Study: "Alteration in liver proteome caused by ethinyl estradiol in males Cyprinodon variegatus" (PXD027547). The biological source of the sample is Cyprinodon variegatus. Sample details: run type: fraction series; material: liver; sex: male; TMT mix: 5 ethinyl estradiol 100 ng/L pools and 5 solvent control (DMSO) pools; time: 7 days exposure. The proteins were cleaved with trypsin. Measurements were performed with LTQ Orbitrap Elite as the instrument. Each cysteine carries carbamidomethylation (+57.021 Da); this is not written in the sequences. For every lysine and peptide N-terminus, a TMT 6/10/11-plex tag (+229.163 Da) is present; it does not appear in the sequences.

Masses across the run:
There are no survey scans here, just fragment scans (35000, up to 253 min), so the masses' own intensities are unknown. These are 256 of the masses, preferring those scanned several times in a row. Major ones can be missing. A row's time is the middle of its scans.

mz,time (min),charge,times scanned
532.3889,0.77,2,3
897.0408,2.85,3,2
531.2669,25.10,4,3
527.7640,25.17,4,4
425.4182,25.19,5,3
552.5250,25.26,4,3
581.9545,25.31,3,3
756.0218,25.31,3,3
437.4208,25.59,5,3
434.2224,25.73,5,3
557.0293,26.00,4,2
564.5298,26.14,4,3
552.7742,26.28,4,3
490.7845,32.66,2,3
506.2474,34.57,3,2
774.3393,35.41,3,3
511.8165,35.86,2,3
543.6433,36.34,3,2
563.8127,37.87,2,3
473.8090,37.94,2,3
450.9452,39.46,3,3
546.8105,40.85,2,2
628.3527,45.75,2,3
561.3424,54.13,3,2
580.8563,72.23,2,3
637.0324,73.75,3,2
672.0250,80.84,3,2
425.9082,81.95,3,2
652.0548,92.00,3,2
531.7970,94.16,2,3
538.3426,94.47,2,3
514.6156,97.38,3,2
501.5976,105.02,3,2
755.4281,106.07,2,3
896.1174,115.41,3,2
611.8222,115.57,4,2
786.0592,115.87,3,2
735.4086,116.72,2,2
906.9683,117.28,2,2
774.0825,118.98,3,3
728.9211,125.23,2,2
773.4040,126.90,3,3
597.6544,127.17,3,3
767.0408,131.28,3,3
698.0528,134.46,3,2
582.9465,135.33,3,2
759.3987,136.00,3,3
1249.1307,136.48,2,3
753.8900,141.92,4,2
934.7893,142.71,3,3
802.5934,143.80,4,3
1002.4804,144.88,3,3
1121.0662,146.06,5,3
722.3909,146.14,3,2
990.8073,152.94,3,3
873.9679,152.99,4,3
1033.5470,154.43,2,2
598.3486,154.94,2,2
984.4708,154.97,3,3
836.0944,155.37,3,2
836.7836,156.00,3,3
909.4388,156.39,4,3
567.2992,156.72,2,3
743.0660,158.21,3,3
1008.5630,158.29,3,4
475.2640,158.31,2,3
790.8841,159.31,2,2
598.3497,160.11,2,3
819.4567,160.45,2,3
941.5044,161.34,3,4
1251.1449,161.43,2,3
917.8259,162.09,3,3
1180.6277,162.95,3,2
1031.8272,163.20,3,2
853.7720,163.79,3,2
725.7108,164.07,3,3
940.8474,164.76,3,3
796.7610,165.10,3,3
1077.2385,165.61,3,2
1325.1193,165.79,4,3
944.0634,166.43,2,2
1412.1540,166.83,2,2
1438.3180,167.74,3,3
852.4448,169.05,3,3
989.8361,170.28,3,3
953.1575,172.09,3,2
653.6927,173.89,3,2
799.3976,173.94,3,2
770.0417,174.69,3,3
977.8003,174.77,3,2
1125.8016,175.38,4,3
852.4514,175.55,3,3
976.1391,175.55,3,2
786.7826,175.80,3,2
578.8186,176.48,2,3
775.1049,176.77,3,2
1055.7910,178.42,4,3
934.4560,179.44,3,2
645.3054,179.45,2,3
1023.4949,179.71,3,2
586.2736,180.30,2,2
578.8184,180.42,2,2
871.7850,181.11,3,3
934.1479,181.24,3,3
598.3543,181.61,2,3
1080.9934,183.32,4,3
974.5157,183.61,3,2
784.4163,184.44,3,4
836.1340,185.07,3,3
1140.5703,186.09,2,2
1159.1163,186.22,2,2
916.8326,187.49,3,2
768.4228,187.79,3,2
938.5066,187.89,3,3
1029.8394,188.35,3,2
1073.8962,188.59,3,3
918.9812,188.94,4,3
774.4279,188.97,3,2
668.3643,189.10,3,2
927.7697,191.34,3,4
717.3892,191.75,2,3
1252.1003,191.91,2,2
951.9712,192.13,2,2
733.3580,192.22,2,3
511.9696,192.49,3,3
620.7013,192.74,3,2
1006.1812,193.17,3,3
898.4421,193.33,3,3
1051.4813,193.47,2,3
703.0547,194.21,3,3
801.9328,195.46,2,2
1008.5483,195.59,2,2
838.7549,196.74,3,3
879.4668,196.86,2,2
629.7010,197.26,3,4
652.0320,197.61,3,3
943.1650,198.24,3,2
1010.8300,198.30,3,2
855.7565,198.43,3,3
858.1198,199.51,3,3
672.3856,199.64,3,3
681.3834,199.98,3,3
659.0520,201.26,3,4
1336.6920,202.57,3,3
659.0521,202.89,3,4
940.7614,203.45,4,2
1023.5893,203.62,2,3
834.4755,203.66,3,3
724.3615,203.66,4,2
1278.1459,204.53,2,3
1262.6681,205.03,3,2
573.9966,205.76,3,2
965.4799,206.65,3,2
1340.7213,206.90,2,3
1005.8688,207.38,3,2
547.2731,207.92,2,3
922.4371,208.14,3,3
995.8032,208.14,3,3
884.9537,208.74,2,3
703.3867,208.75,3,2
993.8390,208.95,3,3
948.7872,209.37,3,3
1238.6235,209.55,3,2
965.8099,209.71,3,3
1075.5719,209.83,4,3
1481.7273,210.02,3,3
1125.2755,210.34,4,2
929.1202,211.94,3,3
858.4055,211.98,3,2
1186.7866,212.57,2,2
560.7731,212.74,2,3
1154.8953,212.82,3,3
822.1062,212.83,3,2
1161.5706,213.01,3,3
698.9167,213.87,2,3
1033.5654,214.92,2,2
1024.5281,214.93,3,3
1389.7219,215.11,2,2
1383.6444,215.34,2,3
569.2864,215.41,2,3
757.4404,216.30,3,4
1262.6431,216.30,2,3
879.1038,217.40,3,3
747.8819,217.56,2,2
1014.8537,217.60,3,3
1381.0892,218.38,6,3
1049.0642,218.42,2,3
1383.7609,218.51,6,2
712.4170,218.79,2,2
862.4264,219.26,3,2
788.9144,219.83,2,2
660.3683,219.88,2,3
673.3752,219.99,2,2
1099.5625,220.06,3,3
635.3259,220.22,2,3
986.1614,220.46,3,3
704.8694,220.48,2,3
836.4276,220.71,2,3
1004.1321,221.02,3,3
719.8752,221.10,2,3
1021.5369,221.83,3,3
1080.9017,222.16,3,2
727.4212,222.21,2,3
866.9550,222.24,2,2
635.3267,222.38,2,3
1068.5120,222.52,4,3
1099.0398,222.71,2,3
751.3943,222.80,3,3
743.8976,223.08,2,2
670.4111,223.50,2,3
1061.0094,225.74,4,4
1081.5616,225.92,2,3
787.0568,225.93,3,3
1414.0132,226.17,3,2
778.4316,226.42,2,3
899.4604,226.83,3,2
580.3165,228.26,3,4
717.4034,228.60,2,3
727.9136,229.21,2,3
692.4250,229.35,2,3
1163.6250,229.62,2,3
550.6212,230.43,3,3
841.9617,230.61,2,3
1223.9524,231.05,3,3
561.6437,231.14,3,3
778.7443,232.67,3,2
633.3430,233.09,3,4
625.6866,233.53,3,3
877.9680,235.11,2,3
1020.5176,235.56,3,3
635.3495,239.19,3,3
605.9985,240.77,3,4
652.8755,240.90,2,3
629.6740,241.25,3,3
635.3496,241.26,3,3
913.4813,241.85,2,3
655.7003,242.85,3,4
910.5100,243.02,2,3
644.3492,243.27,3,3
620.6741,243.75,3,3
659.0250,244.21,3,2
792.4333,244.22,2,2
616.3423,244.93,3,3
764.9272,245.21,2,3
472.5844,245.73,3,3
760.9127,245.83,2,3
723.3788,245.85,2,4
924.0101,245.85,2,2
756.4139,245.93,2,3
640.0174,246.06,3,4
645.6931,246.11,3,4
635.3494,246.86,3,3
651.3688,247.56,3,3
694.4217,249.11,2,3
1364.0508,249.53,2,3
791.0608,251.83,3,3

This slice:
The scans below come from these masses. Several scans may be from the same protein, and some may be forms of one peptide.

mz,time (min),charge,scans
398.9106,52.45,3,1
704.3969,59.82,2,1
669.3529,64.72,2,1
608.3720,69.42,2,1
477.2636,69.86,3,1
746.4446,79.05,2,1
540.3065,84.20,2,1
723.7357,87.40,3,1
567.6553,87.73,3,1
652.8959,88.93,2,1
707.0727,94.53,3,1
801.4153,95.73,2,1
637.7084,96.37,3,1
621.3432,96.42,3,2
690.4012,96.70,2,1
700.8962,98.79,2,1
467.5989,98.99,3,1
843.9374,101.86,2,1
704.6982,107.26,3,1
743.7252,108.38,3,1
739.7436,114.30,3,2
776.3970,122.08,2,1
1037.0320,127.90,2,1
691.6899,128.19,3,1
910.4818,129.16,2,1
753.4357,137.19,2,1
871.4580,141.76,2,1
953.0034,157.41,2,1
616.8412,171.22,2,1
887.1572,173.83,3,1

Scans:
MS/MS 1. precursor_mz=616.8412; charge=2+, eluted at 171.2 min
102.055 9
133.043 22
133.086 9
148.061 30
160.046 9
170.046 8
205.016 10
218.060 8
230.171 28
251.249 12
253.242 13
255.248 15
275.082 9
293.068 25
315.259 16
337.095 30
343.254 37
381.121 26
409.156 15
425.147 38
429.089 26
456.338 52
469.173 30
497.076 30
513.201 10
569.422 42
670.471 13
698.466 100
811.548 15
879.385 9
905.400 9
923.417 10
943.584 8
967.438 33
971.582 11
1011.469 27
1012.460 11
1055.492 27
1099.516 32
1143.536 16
Rank 1: ILLELCGGE (secure)
Protein: Annexin (A0A3Q2DIX8)
Annotated peaks: 698.466 -> b(4), 456.338 -> b(2), 569.422 -> b(3), 343.254 -> b(1), 148.061 -> y(1), 230.171 -> whole tag, 133.043 -> immonium C(cam), 315.259 -> a(1), 811.548 -> b(5), 670.471 -> a(4), 971.582 -> b(6), 275.082 -> internal-CGG, 102.055 -> immonium E, 943.584 -> a(6)

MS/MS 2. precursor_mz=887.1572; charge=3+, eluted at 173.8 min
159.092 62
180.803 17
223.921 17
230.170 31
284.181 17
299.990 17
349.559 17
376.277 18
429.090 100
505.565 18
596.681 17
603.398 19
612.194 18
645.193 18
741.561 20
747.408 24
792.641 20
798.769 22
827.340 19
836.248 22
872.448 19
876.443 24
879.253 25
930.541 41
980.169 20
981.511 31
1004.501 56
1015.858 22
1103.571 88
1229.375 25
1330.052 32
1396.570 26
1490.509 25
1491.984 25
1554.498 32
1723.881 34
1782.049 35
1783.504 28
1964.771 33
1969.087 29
Rank 1: TDLSTEQVWEVVIPTEVQK (probable)
Protein: ER membrane protein complex subunit 1 (A0A3Q2C949)
Annotated peaks: 1103.571 -> b(8), 159.092 -> immonium W, 1004.501 -> b(7), 930.541 -> y(6), 230.170 -> whole tag, 747.408 -> b(5), 876.443 -> b(6), 603.398 -> y(3), 376.277 -> y(1)

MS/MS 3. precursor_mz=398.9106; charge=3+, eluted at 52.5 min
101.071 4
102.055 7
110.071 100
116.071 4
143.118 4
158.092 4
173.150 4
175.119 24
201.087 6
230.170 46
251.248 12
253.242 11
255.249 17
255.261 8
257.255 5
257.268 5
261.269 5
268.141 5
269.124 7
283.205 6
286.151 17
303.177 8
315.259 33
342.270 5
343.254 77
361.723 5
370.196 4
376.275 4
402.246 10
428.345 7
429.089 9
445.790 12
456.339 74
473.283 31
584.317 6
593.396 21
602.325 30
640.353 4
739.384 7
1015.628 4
Rank 1: IIHEAVQR (secure)
Protein: ER membrane protein complex subunit 1 (A0A3Q2C949)
Annotated peaks: 110.071 -> immonium H, 343.254 -> b(1), 456.339 -> b(2), 230.170 -> whole tag, 315.259 -> a(1), 473.283 -> y(4), 602.325 -> y(5), 175.119 -> y(1), 593.396 -> b(3), 286.151 -> y(2)-NH3, 402.246 -> y(3), 303.177 -> y(2), 739.384 -> y(6), 102.055 -> immonium E, 428.345 -> a(2), 584.317 -> y(5)-H2O, 201.087 -> internal-EA, 361.723 -> b(4)++, 158.092 -> y(1)-NH3, 101.071 -> immonium Q, 370.196 -> y(6)++

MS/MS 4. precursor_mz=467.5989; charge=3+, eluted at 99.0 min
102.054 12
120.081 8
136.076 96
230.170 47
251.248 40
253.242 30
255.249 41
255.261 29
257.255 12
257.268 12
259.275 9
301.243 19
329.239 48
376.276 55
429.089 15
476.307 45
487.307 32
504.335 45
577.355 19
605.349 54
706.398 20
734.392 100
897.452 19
Rank 1: VFEEYQK (secure)
Protein: Annexin (A0A3Q2DIX8)
Annotated peaks: 734.392 -> b(4), 136.076 -> immonium Y, 376.276 -> y(1), 605.349 -> b(3), 329.239 -> b(1), 230.170 -> whole tag, 504.335 -> y(2), 476.307 -> b(2), 487.307 -> y(2)-NH3, 706.398 -> a(4), 897.452 -> b(5), 301.243 -> a(1), 577.355 -> a(3), 102.054 -> immonium E, 120.081 -> immonium F

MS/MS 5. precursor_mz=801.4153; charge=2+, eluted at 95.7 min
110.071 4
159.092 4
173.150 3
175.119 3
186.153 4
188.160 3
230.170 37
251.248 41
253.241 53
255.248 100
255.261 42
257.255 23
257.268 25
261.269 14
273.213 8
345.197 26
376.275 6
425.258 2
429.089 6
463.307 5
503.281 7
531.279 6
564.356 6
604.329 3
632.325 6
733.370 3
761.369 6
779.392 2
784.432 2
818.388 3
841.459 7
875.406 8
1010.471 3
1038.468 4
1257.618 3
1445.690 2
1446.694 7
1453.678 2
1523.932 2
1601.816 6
Rank 1: DWTEGGYTSK (secure)
Protein: long-chain-fatty-acid--CoA ligase (A0A3Q2DG37)
Annotated peaks: 230.170 -> whole tag, 345.197 -> b(1), 875.406 -> b(6), 503.281 -> a(2), 841.459 -> y(6), 376.275 -> y(1), 531.279 -> b(2), 564.356 -> y(3), 761.369 -> b(4), 1601.816 -> precursor, 632.325 -> b(3), 463.307 -> y(2), 159.092 -> immonium W, 1038.468 -> b(7), 1257.618 -> y(9), 818.388 -> b(5), 1010.471 -> a(7), 733.370 -> a(4), 604.329 -> a(3), 784.432 -> y(5)

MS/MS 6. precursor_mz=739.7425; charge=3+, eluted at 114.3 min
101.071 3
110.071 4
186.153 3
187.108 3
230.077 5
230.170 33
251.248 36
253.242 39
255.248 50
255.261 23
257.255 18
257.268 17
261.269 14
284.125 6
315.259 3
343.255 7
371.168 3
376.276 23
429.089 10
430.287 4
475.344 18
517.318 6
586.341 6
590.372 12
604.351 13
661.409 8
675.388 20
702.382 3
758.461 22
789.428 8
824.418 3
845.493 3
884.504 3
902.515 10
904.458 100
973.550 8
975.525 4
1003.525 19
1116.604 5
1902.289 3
Rank 1: ISSSANDVLQAGSPADVK (secure)
Protein: Cordon-bleu WH2 repeat protein like 1 (A0A3Q2C8X7)
Annotated peaks: 904.458 -> b(7), 230.170 -> whole tag, 376.276 -> y(1), 758.461 -> y(5), 675.388 -> b(5), 1003.525 -> b(8), 475.344 -> y(2), 604.351 -> b(4), 590.372 -> y(3), 902.515 -> y(7), 973.550 -> y(8), 789.428 -> b(6), 661.409 -> y(4), 343.255 -> b(1), 517.318 -> b(3), 586.341 -> b(4)-H2O, 284.125 -> internal-PAD, 1116.604 -> b(9), 230.077 -> internal-ND, 430.287 -> b(2), 975.525 -> a(8), 845.493 -> y(6), 315.259 -> a(1), 884.504 -> y(7)-H2O, 101.071 -> immonium Q

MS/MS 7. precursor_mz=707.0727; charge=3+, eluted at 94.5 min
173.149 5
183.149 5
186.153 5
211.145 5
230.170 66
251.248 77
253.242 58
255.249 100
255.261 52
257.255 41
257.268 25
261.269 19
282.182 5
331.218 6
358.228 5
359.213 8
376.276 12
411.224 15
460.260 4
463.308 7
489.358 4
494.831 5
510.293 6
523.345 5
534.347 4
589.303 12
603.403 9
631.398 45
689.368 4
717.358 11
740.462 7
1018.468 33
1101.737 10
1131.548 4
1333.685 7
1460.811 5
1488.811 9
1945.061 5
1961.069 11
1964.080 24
Rank 1: ETEQWDIKPASK (secure)
Protein: Aspartyl aminopeptidase (A0A3Q2CGC0)
Annotated peaks: 230.170 -> whole tag, 631.398 -> y(4), 1018.468 -> b(6), 589.303 -> b(3), 376.276 -> y(1), 717.358 -> b(4), 1101.737 -> y(6), 1488.811 -> b(8), 359.213 -> b(1), 463.308 -> y(2), 331.218 -> a(1), 494.831 -> y(5)++, 1460.811 -> a(8), 534.347 -> y(3), 460.260 -> b(2), 689.368 -> a(4), 1131.548 -> b(7)

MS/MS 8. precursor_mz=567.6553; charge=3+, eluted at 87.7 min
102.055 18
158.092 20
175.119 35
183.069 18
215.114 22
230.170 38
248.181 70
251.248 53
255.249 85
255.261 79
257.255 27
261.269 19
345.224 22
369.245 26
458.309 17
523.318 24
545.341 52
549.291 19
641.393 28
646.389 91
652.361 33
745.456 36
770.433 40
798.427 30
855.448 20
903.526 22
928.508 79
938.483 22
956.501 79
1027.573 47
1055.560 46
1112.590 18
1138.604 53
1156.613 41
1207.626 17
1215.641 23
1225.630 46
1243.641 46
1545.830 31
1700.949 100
Rank 1: RPGEEGTVTSLLGR (secure)
Protein: Translocase of outer mitochondrial membrane 40 homolog (yeast) (A0A3Q2D2V1)
Annotated peaks: 1700.949 -> precursor, 646.389 -> y(6), 928.508 -> a(7), 956.501 -> b(7), 1138.604 -> b(9)-H2O, 545.341 -> y(5), 1027.573 -> a(8), 1243.641 -> b(10), 1225.630 -> b(10)-H2O, 1055.560 -> b(8), 1156.613 -> b(9), 770.433 -> a(5), 230.170 -> whole tag, 745.456 -> y(7), 175.119 -> y(1), 652.361 -> b(4)-NH3, 798.427 -> b(5), 523.318 -> b(3)-NH3, 215.114 -> y(2)-NH3, 938.483 -> b(7)-H2O, 345.224 -> y(3), 903.526 -> y(9), 158.092 -> y(1)-NH3, 855.448 -> b(6), 102.055 -> immonium E, 458.309 -> y(4)

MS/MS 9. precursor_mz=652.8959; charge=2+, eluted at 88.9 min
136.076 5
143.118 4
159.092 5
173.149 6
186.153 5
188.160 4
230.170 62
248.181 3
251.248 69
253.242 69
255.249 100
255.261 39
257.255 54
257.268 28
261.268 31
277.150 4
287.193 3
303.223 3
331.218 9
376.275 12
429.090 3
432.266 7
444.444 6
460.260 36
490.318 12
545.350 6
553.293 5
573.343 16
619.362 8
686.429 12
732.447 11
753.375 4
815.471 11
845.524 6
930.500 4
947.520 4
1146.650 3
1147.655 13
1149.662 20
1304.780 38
Rank 1: TEILENK (probable)
Protein: Protein HTATIP2 (A0A3Q2CEU1)
Annotated peaks: 230.170 -> whole tag, 1304.780 -> precursor, 460.260 -> b(2), 573.343 -> b(3), 376.275 -> y(1), 490.318 -> y(2), 686.429 -> b(4), 815.471 -> b(5), 732.447 -> y(4), 331.218 -> b(1), 619.362 -> y(3), 432.266 -> a(2), 545.350 -> a(3), 845.524 -> y(5), 303.223 -> a(1)

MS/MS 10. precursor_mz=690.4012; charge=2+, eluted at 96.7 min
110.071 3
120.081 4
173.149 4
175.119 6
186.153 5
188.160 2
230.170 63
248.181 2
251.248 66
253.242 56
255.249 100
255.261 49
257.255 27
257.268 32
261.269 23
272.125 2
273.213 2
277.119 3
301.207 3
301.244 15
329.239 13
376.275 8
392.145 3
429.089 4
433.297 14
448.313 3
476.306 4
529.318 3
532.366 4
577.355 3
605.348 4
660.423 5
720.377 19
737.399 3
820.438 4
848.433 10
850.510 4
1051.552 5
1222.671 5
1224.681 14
Rank 1: VFEDQVGK (secure)
Protein: ER membrane protein complex subunit 1 (A0A3Q2C949)
Annotated peaks: 230.170 -> whole tag, 720.377 -> b(4), 301.244 -> a(1), 433.297 -> y(2), 329.239 -> b(1), 848.433 -> b(5), 376.275 -> y(1), 1051.552 -> y(7), 660.423 -> y(4), 820.438 -> a(5), 532.366 -> y(3), 605.348 -> b(3), 476.306 -> b(2), 120.081 -> immonium F, 448.313 -> a(2), 577.355 -> a(3)

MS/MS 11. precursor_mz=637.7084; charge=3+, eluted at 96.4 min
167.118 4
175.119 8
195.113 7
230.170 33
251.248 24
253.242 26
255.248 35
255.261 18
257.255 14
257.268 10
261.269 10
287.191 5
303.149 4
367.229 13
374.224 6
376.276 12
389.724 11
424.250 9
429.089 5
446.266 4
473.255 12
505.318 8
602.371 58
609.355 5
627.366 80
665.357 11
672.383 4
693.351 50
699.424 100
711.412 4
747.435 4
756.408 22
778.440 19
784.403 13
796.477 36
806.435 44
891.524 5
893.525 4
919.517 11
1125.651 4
Rank 1: HGPN[Deamidated]GLIVPPPPEK (probable)
Protein: Sorting nexin-1 (A0A3Q2CTD2)
Annotated peaks: 699.424 -> y(4), 602.371 -> y(3), 693.351 -> b(5), 806.435 -> b(6), 796.477 -> y(5), 230.170 -> whole tag, 778.440 -> a(6), 367.229 -> b(1), 376.276 -> y(1), 919.517 -> b(7), 665.357 -> a(5), 424.250 -> b(2), 505.318 -> y(2), 195.113 -> internal-PP, 891.524 -> a(7), 893.525 -> y(6), 167.118 -> internal-PP-CO

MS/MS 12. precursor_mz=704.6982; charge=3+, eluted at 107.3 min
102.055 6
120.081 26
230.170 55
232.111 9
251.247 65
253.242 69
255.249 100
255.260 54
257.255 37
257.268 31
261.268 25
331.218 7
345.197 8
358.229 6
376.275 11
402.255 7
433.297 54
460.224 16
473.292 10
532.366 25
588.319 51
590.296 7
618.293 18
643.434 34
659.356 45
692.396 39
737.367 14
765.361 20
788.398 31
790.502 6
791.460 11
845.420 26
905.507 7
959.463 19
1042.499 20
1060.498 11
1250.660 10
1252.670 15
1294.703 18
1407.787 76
Rank 1: TAADAEGNTFNVCVGK (secure)
Protein: Profilin (A0A3Q2E9M8)
Annotated peaks: 230.170 -> whole tag, 433.297 -> y(2), 588.319 -> b(4), 659.356 -> b(5), 692.396 -> y(4), 788.398 -> b(6), 120.081 -> immonium F, 845.420 -> b(7), 532.366 -> y(3), 1042.499 -> b(9)-H2O, 959.463 -> b(8), 791.460 -> y(5), 376.275 -> y(1), 473.292 -> b(3), 402.255 -> b(2), 331.218 -> b(1), 905.507 -> y(6), 102.055 -> immonium E

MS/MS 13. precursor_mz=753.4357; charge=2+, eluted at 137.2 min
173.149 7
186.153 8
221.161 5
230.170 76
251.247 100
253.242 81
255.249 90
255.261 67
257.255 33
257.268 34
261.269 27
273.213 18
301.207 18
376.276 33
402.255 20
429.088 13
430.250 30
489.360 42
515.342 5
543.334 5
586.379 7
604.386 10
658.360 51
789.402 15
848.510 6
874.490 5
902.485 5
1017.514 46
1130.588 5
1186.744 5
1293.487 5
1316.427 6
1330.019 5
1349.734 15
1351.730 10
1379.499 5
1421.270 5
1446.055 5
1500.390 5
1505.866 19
Rank 1: AEIDMLDIK (secure)
Protein: Annexin (A0A3Q2DIX8)
Annotated peaks: 230.170 -> whole tag, 658.360 -> b(4), 1017.514 -> b(7), 489.360 -> y(2), 376.276 -> y(1), 430.250 -> b(2), 402.255 -> a(2), 1505.866 -> precursor, 301.207 -> b(1), 273.213 -> a(1), 789.402 -> b(5), 604.386 -> y(3), 586.379 -> y(3)-H2O, 848.510 -> y(5), 902.485 -> b(6), 1130.588 -> b(8), 515.342 -> a(3), 874.490 -> a(6), 543.334 -> b(3)

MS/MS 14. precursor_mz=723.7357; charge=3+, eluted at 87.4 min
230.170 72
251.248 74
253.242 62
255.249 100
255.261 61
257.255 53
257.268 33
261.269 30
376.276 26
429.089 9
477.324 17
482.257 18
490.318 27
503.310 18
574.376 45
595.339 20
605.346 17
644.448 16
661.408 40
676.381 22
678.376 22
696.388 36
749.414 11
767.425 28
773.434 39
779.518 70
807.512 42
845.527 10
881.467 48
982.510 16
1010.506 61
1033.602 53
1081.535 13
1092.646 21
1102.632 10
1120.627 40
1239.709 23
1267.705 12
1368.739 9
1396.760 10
Rank 1: HDLTANEAGSVAISPTK (secure)
Protein: pancreatic elastase II (A0A3Q2DT34)
Annotated peaks: 230.170 -> whole tag, 1010.506 -> b(7), 881.467 -> b(6), 574.376 -> y(3), 661.408 -> y(4), 696.388 -> b(4), 767.425 -> b(5), 376.276 -> y(1), 678.376 -> b(4)-H2O, 595.339 -> b(3), 482.257 -> b(2), 477.324 -> y(2), 982.510 -> a(7), 749.414 -> b(5)-H2O, 845.527 -> y(6)

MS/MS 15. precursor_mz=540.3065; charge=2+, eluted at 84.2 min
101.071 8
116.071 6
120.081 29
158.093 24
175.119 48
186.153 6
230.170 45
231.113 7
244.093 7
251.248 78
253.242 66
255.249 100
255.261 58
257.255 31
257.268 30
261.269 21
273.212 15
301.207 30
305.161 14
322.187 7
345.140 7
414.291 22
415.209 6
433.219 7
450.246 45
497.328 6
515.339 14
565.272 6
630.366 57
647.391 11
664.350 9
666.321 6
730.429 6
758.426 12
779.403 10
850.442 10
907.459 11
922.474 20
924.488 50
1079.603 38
Rank 1: AFTDQLR (probable)
Protein: Protein argonaute-2 (AGO2, A0A3Q2DXD8)
Annotated peaks: 175.119 -> y(1), 230.170 -> whole tag, 1079.603 -> precursor, 301.207 -> b(1), 120.081 -> immonium F, 158.093 -> y(1)-NH3, 273.212 -> a(1), 779.403 -> y(6), 664.350 -> b(4), 101.071 -> immonium Q

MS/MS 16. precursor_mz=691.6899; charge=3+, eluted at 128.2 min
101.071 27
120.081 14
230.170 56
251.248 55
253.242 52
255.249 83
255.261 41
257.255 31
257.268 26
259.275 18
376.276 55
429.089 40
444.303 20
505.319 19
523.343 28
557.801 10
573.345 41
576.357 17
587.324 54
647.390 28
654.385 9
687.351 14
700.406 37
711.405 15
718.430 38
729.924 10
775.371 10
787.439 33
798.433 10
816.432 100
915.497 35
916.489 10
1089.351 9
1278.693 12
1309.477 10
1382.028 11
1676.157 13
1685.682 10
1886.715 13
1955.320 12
Rank 1: TLEQDVSGDTSGMFK (secure)
Protein: Annexin (A0A3Q2DIX8)
Annotated peaks: 816.432 -> b(5), 230.170 -> whole tag, 376.276 -> y(1), 573.345 -> b(3), 915.497 -> b(6), 523.343 -> y(2), 101.071 -> immonium Q, 444.303 -> b(2), 711.405 -> y(4), 120.081 -> immonium F, 798.433 -> y(5), 654.385 -> y(3)
Looks chimeric with: IEDLSQQAQLAAAEK (3+), giving 505.319 -> y(2), 576.357 -> y(3), 587.324 -> b(3), 647.390 -> y(4), 700.406 -> b(4), 718.430 -> y(5), 787.439 -> b(5)

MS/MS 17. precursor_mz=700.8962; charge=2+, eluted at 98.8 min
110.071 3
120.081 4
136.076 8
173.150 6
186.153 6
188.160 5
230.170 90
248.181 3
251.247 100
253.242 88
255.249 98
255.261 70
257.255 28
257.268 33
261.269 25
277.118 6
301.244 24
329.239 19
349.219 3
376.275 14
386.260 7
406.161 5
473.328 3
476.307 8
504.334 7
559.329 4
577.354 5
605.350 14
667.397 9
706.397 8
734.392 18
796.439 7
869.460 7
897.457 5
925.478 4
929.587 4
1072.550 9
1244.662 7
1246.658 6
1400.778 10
Same neutral mass as scan 4, in a different charge state and at about the same time. Shared peaks include that scan's b(1), b(2), b(3), b(4), b(5), y(1) and y(2).
Rank 1: VFEEYQK (secure)
Protein: Annexin (A0A3Q2DIX8)
Annotated peaks: 230.170 -> whole tag, 301.244 -> a(1), 329.239 -> b(1), 734.392 -> b(4), 376.275 -> y(1), 605.350 -> b(3), 1400.778 -> precursor, 667.397 -> y(3), 1072.550 -> y(6), 476.307 -> b(2), 136.076 -> immonium Y, 706.397 -> a(4), 504.334 -> y(2), 796.439 -> y(4), 869.460 -> a(5), 577.354 -> a(3), 897.457 -> b(5), 120.081 -> immonium F, 925.478 -> y(5)

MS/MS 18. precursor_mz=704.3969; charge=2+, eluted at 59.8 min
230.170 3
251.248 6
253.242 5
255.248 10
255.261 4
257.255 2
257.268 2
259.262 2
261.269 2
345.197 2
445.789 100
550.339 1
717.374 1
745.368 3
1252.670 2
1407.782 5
Rank 1: DASGGQLSSK (probable)
Protein: Profilin (A0A3Q2E9M8)
Annotated peaks: 1407.782 -> precursor, 230.170 -> whole tag, 745.368 -> b(6), 345.197 -> b(1), 550.339 -> y(3), 717.374 -> a(6)

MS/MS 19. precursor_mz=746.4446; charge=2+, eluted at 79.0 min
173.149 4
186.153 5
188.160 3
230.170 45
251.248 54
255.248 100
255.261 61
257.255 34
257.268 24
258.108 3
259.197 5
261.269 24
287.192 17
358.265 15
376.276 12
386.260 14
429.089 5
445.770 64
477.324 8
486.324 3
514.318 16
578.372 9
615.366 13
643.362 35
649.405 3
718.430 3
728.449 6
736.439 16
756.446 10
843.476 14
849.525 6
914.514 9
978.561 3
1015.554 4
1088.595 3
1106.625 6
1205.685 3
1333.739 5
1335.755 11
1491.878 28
Rank 1: GVQEISATTK (secure)
Protein: Dihydrolipoamide acetyltransferase component of pyruvate dehydrogenase complex (A0A3Q2FNH4)
Annotated peaks: 230.170 -> whole tag, 643.362 -> b(4), 1491.878 -> precursor, 287.192 -> b(1), 736.439 -> y(5), 514.318 -> b(3), 358.265 -> a(2), 386.260 -> b(2), 843.476 -> b(6), 615.366 -> a(4), 376.276 -> y(1), 756.446 -> b(5), 914.514 -> b(7), 578.372 -> y(3), 477.324 -> y(2), 849.525 -> y(6), 728.449 -> a(5), 1106.625 -> y(8), 259.197 -> a(1), 1015.554 -> b(8), 649.405 -> y(4), 978.561 -> y(7), 486.324 -> a(3), 718.430 -> y(5)-H2O, 1205.685 -> y(9)

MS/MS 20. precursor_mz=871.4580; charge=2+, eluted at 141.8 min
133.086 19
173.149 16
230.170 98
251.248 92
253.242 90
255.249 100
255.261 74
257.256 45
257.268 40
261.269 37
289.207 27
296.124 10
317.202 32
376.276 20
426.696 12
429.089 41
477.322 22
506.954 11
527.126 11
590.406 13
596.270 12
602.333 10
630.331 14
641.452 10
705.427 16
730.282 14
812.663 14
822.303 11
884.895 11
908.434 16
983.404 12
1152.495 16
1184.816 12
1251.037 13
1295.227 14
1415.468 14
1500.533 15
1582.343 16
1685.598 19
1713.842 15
Rank 1: SPSEMFEDLTK (probable)
Protein: Sorting nexin-1 (A0A3Q2CTD2)
Annotated peaks: 230.170 -> whole tag, 317.202 -> b(1), 289.207 -> a(1), 477.322 -> y(2), 376.276 -> y(1), 908.434 -> b(6), 1152.495 -> b(8), 705.427 -> y(4), 630.331 -> b(4), 590.406 -> y(3), 602.333 -> a(4)

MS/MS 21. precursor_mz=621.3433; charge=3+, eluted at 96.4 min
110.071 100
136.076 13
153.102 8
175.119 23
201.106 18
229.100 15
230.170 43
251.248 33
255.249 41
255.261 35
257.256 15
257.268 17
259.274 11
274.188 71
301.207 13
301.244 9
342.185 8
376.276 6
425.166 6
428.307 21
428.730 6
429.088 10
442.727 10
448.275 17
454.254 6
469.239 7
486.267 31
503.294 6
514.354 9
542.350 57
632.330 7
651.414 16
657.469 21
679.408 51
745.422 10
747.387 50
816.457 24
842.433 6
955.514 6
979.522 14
Rank 1: VVNHPMLLQDPDVR (secure)
Protein: Sorting nexin-1 (A0A3Q2CTD2)
Annotated peaks: 110.071 -> immonium H, 274.188 -> y(2), 542.350 -> b(3), 679.408 -> b(4), 230.170 -> whole tag, 486.267 -> y(4), 175.119 -> y(1), 428.307 -> b(2), 201.106 -> internal-PM-CO, 651.414 -> a(4), 229.100 -> internal-PM, 514.354 -> a(3), 301.244 -> a(1), 342.185 -> internal-PML, 469.239 -> y(4)-NH3, 842.433 -> y(7), 955.514 -> y(8), 454.254 -> b(6)++
Looks chimeric with: AFPSDHYAIESQIR (3+), giving 448.275 -> b(2), 503.294 -> y(4), 745.422 -> y(6), 747.387 -> b(5), 816.457 -> y(7), 979.522 -> y(8)

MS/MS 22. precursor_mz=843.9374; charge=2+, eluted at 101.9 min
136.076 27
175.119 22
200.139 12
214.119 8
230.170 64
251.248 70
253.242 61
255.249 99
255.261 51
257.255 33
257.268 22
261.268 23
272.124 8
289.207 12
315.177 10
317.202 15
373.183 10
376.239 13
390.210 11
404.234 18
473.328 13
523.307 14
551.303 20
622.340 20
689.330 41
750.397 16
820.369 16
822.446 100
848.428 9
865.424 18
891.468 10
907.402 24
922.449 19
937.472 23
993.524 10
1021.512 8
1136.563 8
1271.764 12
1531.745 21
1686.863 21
Rank 1: SSFAQN[Deamidated]GVYIGGTR (secure)
Protein: Profilin (A0A3Q2E9M8)
Annotated peaks: 822.446 -> y(8), 230.170 -> whole tag, 136.076 -> immonium Y, 937.472 -> y(9), 175.119 -> y(1), 1686.863 -> precursor, 551.303 -> b(3), 622.340 -> b(4), 922.449 -> b(7), 865.424 -> b(6), 404.234 -> b(2), 750.397 -> b(5), 317.202 -> b(1), 523.307 -> a(3), 376.239 -> a(2), 289.207 -> a(1), 390.210 -> y(4), 373.183 -> y(4)-NH3, 993.524 -> a(8), 315.177 -> y(3)-H2O, 1021.512 -> b(8), 1136.563 -> y(11), 272.124 -> internal-N[Deamidated]GV

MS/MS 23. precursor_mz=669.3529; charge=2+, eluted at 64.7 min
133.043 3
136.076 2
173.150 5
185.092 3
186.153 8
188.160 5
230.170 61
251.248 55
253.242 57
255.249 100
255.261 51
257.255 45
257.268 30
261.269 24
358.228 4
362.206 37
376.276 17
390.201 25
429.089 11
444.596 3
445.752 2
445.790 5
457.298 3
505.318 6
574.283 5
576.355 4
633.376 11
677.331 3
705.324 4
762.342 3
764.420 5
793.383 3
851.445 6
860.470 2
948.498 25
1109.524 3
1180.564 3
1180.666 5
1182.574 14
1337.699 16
Rank 1: CPSMGAEK (secure)
Protein: Glycylpeptide N-tetradecanoyltransferase (A0A3Q2GIU9)
Annotated peaks: 230.170 -> whole tag, 362.206 -> a(1), 390.201 -> b(1), 948.498 -> y(7), 376.276 -> y(1), 1337.699 -> precursor, 633.376 -> y(4), 851.445 -> y(6), 505.318 -> y(2), 574.283 -> b(3), 764.420 -> y(5), 705.324 -> b(4), 576.355 -> y(3), 677.331 -> a(4), 762.342 -> b(5), 133.043 -> immonium C(cam)

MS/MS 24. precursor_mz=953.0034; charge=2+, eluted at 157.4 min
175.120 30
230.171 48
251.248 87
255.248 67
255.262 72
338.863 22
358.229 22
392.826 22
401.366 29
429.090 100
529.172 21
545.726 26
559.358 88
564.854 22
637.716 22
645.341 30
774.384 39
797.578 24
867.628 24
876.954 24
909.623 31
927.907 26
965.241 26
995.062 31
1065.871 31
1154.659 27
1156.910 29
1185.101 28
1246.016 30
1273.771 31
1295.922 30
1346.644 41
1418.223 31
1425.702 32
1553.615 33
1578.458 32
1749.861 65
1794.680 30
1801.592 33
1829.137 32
Rank 1: GAGTEEACLIDILASR (probable)
Protein: Annexin (A0A3Q2DIX8)
Annotated peaks: 559.358 -> y(5), 230.171 -> whole tag, 1346.644 -> b(11), 774.384 -> b(6), 175.120 -> y(1), 645.341 -> b(5), 358.229 -> b(2)

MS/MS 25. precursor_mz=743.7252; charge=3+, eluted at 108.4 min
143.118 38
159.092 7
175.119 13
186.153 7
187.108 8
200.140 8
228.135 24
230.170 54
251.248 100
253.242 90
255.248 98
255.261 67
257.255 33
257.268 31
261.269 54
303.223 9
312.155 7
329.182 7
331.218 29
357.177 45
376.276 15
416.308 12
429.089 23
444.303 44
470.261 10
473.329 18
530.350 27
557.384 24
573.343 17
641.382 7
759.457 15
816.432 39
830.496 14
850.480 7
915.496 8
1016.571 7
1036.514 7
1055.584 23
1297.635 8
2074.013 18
Against scan 16, this peptide measures about 156.11 Da heavier. Recurring here: scan 16's b(2), b(3), b(5) and b(6).
Rank 1: TLEQDVSGDTSGMFKR (probable)
Protein: Annexin (A0A3Q2DIX8)
Annotated peaks: 230.170 -> whole tag, 444.303 -> b(2), 816.432 -> b(5), 331.218 -> b(1), 1055.584 -> y(7), 573.343 -> b(3), 175.119 -> y(1), 416.308 -> a(2), 303.223 -> a(1), 1297.635 -> y(10)-NH3, 915.496 -> b(6), 850.480 -> y(5)-NH3

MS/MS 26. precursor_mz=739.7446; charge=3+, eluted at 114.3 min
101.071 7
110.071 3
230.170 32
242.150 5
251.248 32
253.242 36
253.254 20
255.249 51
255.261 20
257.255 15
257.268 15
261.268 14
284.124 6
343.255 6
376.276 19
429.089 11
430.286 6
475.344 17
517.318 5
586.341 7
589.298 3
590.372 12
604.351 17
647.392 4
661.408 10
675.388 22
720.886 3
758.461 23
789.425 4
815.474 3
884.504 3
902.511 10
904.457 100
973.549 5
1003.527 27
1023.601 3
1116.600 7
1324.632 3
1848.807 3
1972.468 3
The same precursor as scan 6 and at about the same time. The peaks in common include that scan's b(9), y(1), y(2), y(3), y(4), y(5), y(7) and y(8).
Rank 1: ISSSANDVLQAGSPADVK (secure)
Protein: Cordon-bleu WH2 repeat protein like 1 (A0A3Q2C8X7)
Annotated peaks: 904.457 -> b(7), 230.170 -> whole tag, 1003.527 -> b(8), 758.461 -> y(5), 675.388 -> b(5), 376.276 -> y(1), 475.344 -> y(2), 604.351 -> b(4), 590.372 -> y(3), 661.408 -> y(4), 902.511 -> y(7), 1116.600 -> b(9), 101.071 -> immonium Q, 586.341 -> b(4)-H2O, 284.124 -> internal-PAD, 430.286 -> b(2), 343.255 -> b(1), 973.549 -> y(8), 517.318 -> b(3), 242.150 -> internal-LQ, 647.392 -> a(5), 789.425 -> b(6), 884.504 -> y(7)-H2O

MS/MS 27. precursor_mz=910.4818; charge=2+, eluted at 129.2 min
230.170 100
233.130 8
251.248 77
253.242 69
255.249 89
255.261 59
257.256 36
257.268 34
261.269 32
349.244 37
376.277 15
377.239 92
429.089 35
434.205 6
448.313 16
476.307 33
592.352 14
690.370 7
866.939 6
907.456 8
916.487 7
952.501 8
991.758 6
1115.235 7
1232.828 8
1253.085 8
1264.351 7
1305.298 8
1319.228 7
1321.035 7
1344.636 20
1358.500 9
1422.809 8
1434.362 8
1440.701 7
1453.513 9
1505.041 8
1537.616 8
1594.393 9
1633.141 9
Rank 1: FVPYSEEFSEK (favoured)
Protein: SEC23 interacting protein (A0A3Q2CGC5), if the peptide is right
Annotated peaks: 230.170 -> whole tag, 377.239 -> b(1), 349.244 -> a(1), 476.307 -> b(2), 448.313 -> a(2), 376.277 -> y(1), 592.352 -> y(3), 952.501 -> b(6)

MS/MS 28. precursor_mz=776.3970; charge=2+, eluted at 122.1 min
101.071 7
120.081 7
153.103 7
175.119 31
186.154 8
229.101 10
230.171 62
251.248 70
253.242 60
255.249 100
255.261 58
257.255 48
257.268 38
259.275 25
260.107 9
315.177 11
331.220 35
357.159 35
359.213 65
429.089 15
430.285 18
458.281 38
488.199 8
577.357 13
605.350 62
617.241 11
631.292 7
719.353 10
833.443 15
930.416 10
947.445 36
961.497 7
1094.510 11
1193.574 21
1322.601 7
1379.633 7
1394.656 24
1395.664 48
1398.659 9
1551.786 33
Rank 1: EVFPMQMEGVR (secure)
Protein: Translocase of outer mitochondrial membrane 40 homolog (yeast) (A0A3Q2D2V1)
Annotated peaks: 359.213 -> b(1), 605.350 -> b(3), 230.171 -> whole tag, 458.281 -> b(2), 947.445 -> y(8), 357.159 -> internal-PMQ, 331.220 -> a(1), 1551.786 -> precursor, 175.119 -> y(1), 1193.574 -> y(10), 430.285 -> a(2), 833.443 -> b(5), 577.357 -> a(3), 617.241 -> internal-PMQME, 1094.510 -> y(9), 930.416 -> y(8)-NH3, 719.353 -> y(6), 488.199 -> internal-PMQM, 961.497 -> b(6), 120.081 -> immonium F, 101.071 -> immonium Q

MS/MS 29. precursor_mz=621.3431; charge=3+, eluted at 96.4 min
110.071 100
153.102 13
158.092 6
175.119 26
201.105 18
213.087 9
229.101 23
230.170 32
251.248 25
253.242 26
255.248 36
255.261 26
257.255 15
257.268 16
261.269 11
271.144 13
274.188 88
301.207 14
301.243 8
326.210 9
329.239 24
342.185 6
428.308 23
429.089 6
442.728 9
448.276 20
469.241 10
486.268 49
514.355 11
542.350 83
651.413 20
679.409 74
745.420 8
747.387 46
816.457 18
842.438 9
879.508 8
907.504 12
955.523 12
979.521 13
The same precursor as scan 21 and at about the same time. Shared peaks include scan 21's b(2), b(3), b(4), y(1), y(2), y(4), y(7) and y(8).
Rank 1: VVNHPMLLQDPDVR (secure)
Protein: Sorting nexin-1 (A0A3Q2CTD2)
Annotated peaks: 110.071 -> immonium H, 274.188 -> y(2), 542.350 -> b(3), 679.409 -> b(4), 486.268 -> y(4), 230.170 -> whole tag, 175.119 -> y(1), 329.239 -> b(1), 428.308 -> b(2), 229.101 -> internal-PM, 651.413 -> a(4), 201.105 -> internal-PM-CO, 907.504 -> b(6), 955.523 -> y(8), 514.355 -> a(3), 469.241 -> y(4)-NH3, 842.438 -> y(7), 213.087 -> internal-DP, 301.243 -> a(1), 879.508 -> a(6), 158.092 -> y(1)-NH3, 342.185 -> internal-PML
Looks chimeric with: AFPSDHYAIESQIR (3+), giving 448.276 -> b(2), 745.420 -> y(6), 747.387 -> b(5), 816.457 -> y(7), 979.521 -> y(8)

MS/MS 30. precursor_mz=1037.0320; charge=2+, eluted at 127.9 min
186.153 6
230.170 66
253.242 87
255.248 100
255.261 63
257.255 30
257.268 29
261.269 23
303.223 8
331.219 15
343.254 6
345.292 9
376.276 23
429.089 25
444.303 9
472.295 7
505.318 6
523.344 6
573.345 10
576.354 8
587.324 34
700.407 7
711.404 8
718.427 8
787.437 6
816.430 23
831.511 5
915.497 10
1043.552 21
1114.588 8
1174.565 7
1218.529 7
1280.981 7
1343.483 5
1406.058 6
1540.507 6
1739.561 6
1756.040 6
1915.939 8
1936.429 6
The same neutral mass as scan 16, at another charge and at about the same time. The peaks in common include that scan's b(2), b(3), b(5), b(6), y(1), y(2) and y(4).
Rank 1: TLEQDVSGDTSGMFK (secure)
Protein: Annexin (A0A3Q2DIX8)
Annotated peaks: 230.170 -> whole tag, 816.430 -> b(5), 376.276 -> y(1), 331.219 -> b(1), 915.497 -> b(6), 573.345 -> b(3), 444.303 -> b(2), 711.404 -> y(4), 303.223 -> a(1), 523.344 -> y(2)
Looks chimeric with: IEDLSQQAQLAAAEK (2+), giving 472.295 -> b(2), 505.318 -> y(2), 576.354 -> y(3), 587.324 -> b(3), 700.407 -> b(4), 718.427 -> y(5), 787.437 -> b(5), 831.511 -> y(6), 1043.552 -> b(7), 1114.588 -> b(8)

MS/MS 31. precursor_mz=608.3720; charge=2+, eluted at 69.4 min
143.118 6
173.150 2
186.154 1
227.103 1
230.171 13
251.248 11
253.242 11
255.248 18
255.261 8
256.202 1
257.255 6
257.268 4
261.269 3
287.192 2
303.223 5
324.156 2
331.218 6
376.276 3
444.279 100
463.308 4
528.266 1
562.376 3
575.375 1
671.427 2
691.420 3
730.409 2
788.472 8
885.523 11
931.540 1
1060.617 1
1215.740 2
Rank 1: TPPEVSK (probable)
Protein: Splicing factor 3B subunit 3 (A0A3Q2E046)
Annotated peaks: 230.171 -> whole tag, 885.523 -> y(6), 788.472 -> y(5), 331.218 -> b(1), 303.223 -> a(1), 463.308 -> y(2), 376.276 -> y(1), 562.376 -> y(3), 691.420 -> y(4), 1215.740 -> precursor

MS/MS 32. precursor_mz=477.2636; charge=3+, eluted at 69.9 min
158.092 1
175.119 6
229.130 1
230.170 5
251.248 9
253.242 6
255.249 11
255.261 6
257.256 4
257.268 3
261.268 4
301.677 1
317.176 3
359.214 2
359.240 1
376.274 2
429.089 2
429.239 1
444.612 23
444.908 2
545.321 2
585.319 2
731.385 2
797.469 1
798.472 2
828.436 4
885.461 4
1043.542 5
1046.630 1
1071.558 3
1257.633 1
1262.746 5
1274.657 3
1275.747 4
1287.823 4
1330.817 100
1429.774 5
Rank 1: ESRPGEWLAR (probable)
Protein: Protein HTATIP2 (A0A3Q2CEU1)
Annotated peaks: 175.119 -> y(1), 230.170 -> whole tag, 1429.774 -> precursor, 885.461 -> b(6), 828.436 -> y(7), 545.321 -> y(4), 585.319 -> b(3)-NH3, 731.385 -> y(6), 359.214 -> b(1), 359.240 -> y(3), 158.092 -> y(1)-NH3, 229.130 -> y(2)-NH3, 301.677 -> b(3)++

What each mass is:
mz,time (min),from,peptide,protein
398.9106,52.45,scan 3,IIHEAVQR,ER membrane protein complex subunit 1 (A0A3Q2C949)
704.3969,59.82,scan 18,DASGGQLSSK,Profilin (A0A3Q2E9M8)
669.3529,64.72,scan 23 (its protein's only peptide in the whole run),CPSMGAEK,Glycylpeptide N-tetradecanoyltransferase (A0A3Q2GIU9) (rests on one peptide)
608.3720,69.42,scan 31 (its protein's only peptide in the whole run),TPPEVSK,Splicing factor 3B subunit 3 (A0A3Q2E046) (rests on one peptide)
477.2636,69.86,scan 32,ESRPGEWLAR,Protein HTATIP2 (A0A3Q2CEU1)
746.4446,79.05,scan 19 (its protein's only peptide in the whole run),GVQEISATTK,Dihydrolipoamide acetyltransferase component of pyruvate dehydrogenase complex (A0A3Q2FNH4) (rests on one peptide)
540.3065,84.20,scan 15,AFTDQLR,AGO2
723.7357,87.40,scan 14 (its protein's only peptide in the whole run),HDLTANEAGSVAISPTK,pancreatic elastase II (A0A3Q2DT34) (rests on one peptide)
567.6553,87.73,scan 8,RPGEEGTVTSLLGR,Translocase of outer mitochondrial membrane 40 homolog (yeast) (A0A3Q2D2V1)
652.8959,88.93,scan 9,TEILENK,Protein HTATIP2 (A0A3Q2CEU1)
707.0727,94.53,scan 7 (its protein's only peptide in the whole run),ETEQWDIKPASK,Aspartyl aminopeptidase (A0A3Q2CGC0) (rests on one peptide)
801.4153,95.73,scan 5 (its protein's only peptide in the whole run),DWTEGGYTSK,long-chain-fatty-acid--CoA ligase (A0A3Q2DG37) (rests on one peptide)
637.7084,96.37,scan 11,HGPN[Deamidated]GLIVPPPPEK,Sorting nexin-1 (A0A3Q2CTD2)
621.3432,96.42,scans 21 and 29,VVNHPMLLQDPDVR,Sorting nexin-1 (A0A3Q2CTD2)
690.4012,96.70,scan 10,VFEDQVGK,ER membrane protein complex subunit 1 (A0A3Q2C949)
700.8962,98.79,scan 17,VFEEYQK,Annexin (A0A3Q2DIX8)
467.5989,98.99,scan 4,VFEEYQK,Annexin (A0A3Q2DIX8)
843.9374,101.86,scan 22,SSFAQN[Deamidated]GVYIGGTR,Profilin (A0A3Q2E9M8)
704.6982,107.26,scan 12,TAADAEGNTFNVCVGK,Profilin (A0A3Q2E9M8)
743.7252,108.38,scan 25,TLEQDVSGDTSGMFKR,Annexin (A0A3Q2DIX8)
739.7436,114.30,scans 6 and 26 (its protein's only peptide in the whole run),ISSSANDVLQAGSPADVK,Cordon-bleu WH2 repeat protein like 1 (A0A3Q2C8X7) (rests on one peptide)
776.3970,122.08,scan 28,EVFPMQMEGVR,Translocase of outer mitochondrial membrane 40 homolog (yeast) (A0A3Q2D2V1)
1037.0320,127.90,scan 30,TLEQDVSGDTSGMFK,Annexin (A0A3Q2DIX8)
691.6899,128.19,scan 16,TLEQDVSGDTSGMFK,Annexin (A0A3Q2DIX8)
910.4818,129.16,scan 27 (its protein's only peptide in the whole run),FVPYSEEFSEK (uncertain),"SEC23 interacting protein (A0A3Q2CGC5), if the peptide is right (rests on one peptide)"
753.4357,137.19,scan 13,AEIDMLDIK,Annexin (A0A3Q2DIX8)
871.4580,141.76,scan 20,SPSEMFEDLTK,Sorting nexin-1 (A0A3Q2CTD2)
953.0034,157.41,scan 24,GAGTEEACLIDILASR,Annexin (A0A3Q2DIX8)
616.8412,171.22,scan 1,ILLELCGGE,Annexin (A0A3Q2DIX8)
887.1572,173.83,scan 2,TDLSTEQVWEVVIPTEVQK,ER membrane protein complex subunit 1 (A0A3Q2C949)

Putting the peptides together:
- Scans 1, 4, 13, 16, 17, 24, 25 and 30: 6 peptides of Annexin (A0A3Q2DIX8). These scans cover residues 103-118, 137-152, 210-216, 278-286 and 312-320 of its 320 residues.
- Scans 2, 3 and 10: 3 peptides of ER membrane protein complex subunit 1 (A0A3Q2C949). These scans cover residues 21-28, 664-682 and 745-752 of its 969 residues.
- Scans 8 and 28: 2 peptides of Translocase of outer mitochondrial membrane 40 homolog (yeast) (A0A3Q2D2V1). These scans cover residues 73-83 and 221-234 of its 342 residues.
- Scans 9 and 32: 2 peptides of Protein HTATIP2 (A0A3Q2CEU1). These scans cover residues 214-223 and 260-266 of its 278 residues.
- Scans 11, 20, 21 and 29: 3 peptides of Sorting nexin-1 (A0A3Q2CTD2). These scans cover residues 81-91, 418-431 and 466-479 of its 739 residues.
- Scans 12, 18 and 22: 3 peptides of Profilin (A0A3Q2E9M8). These scans cover residues 61-74, 94-109 and 122-131 of its 144 residues.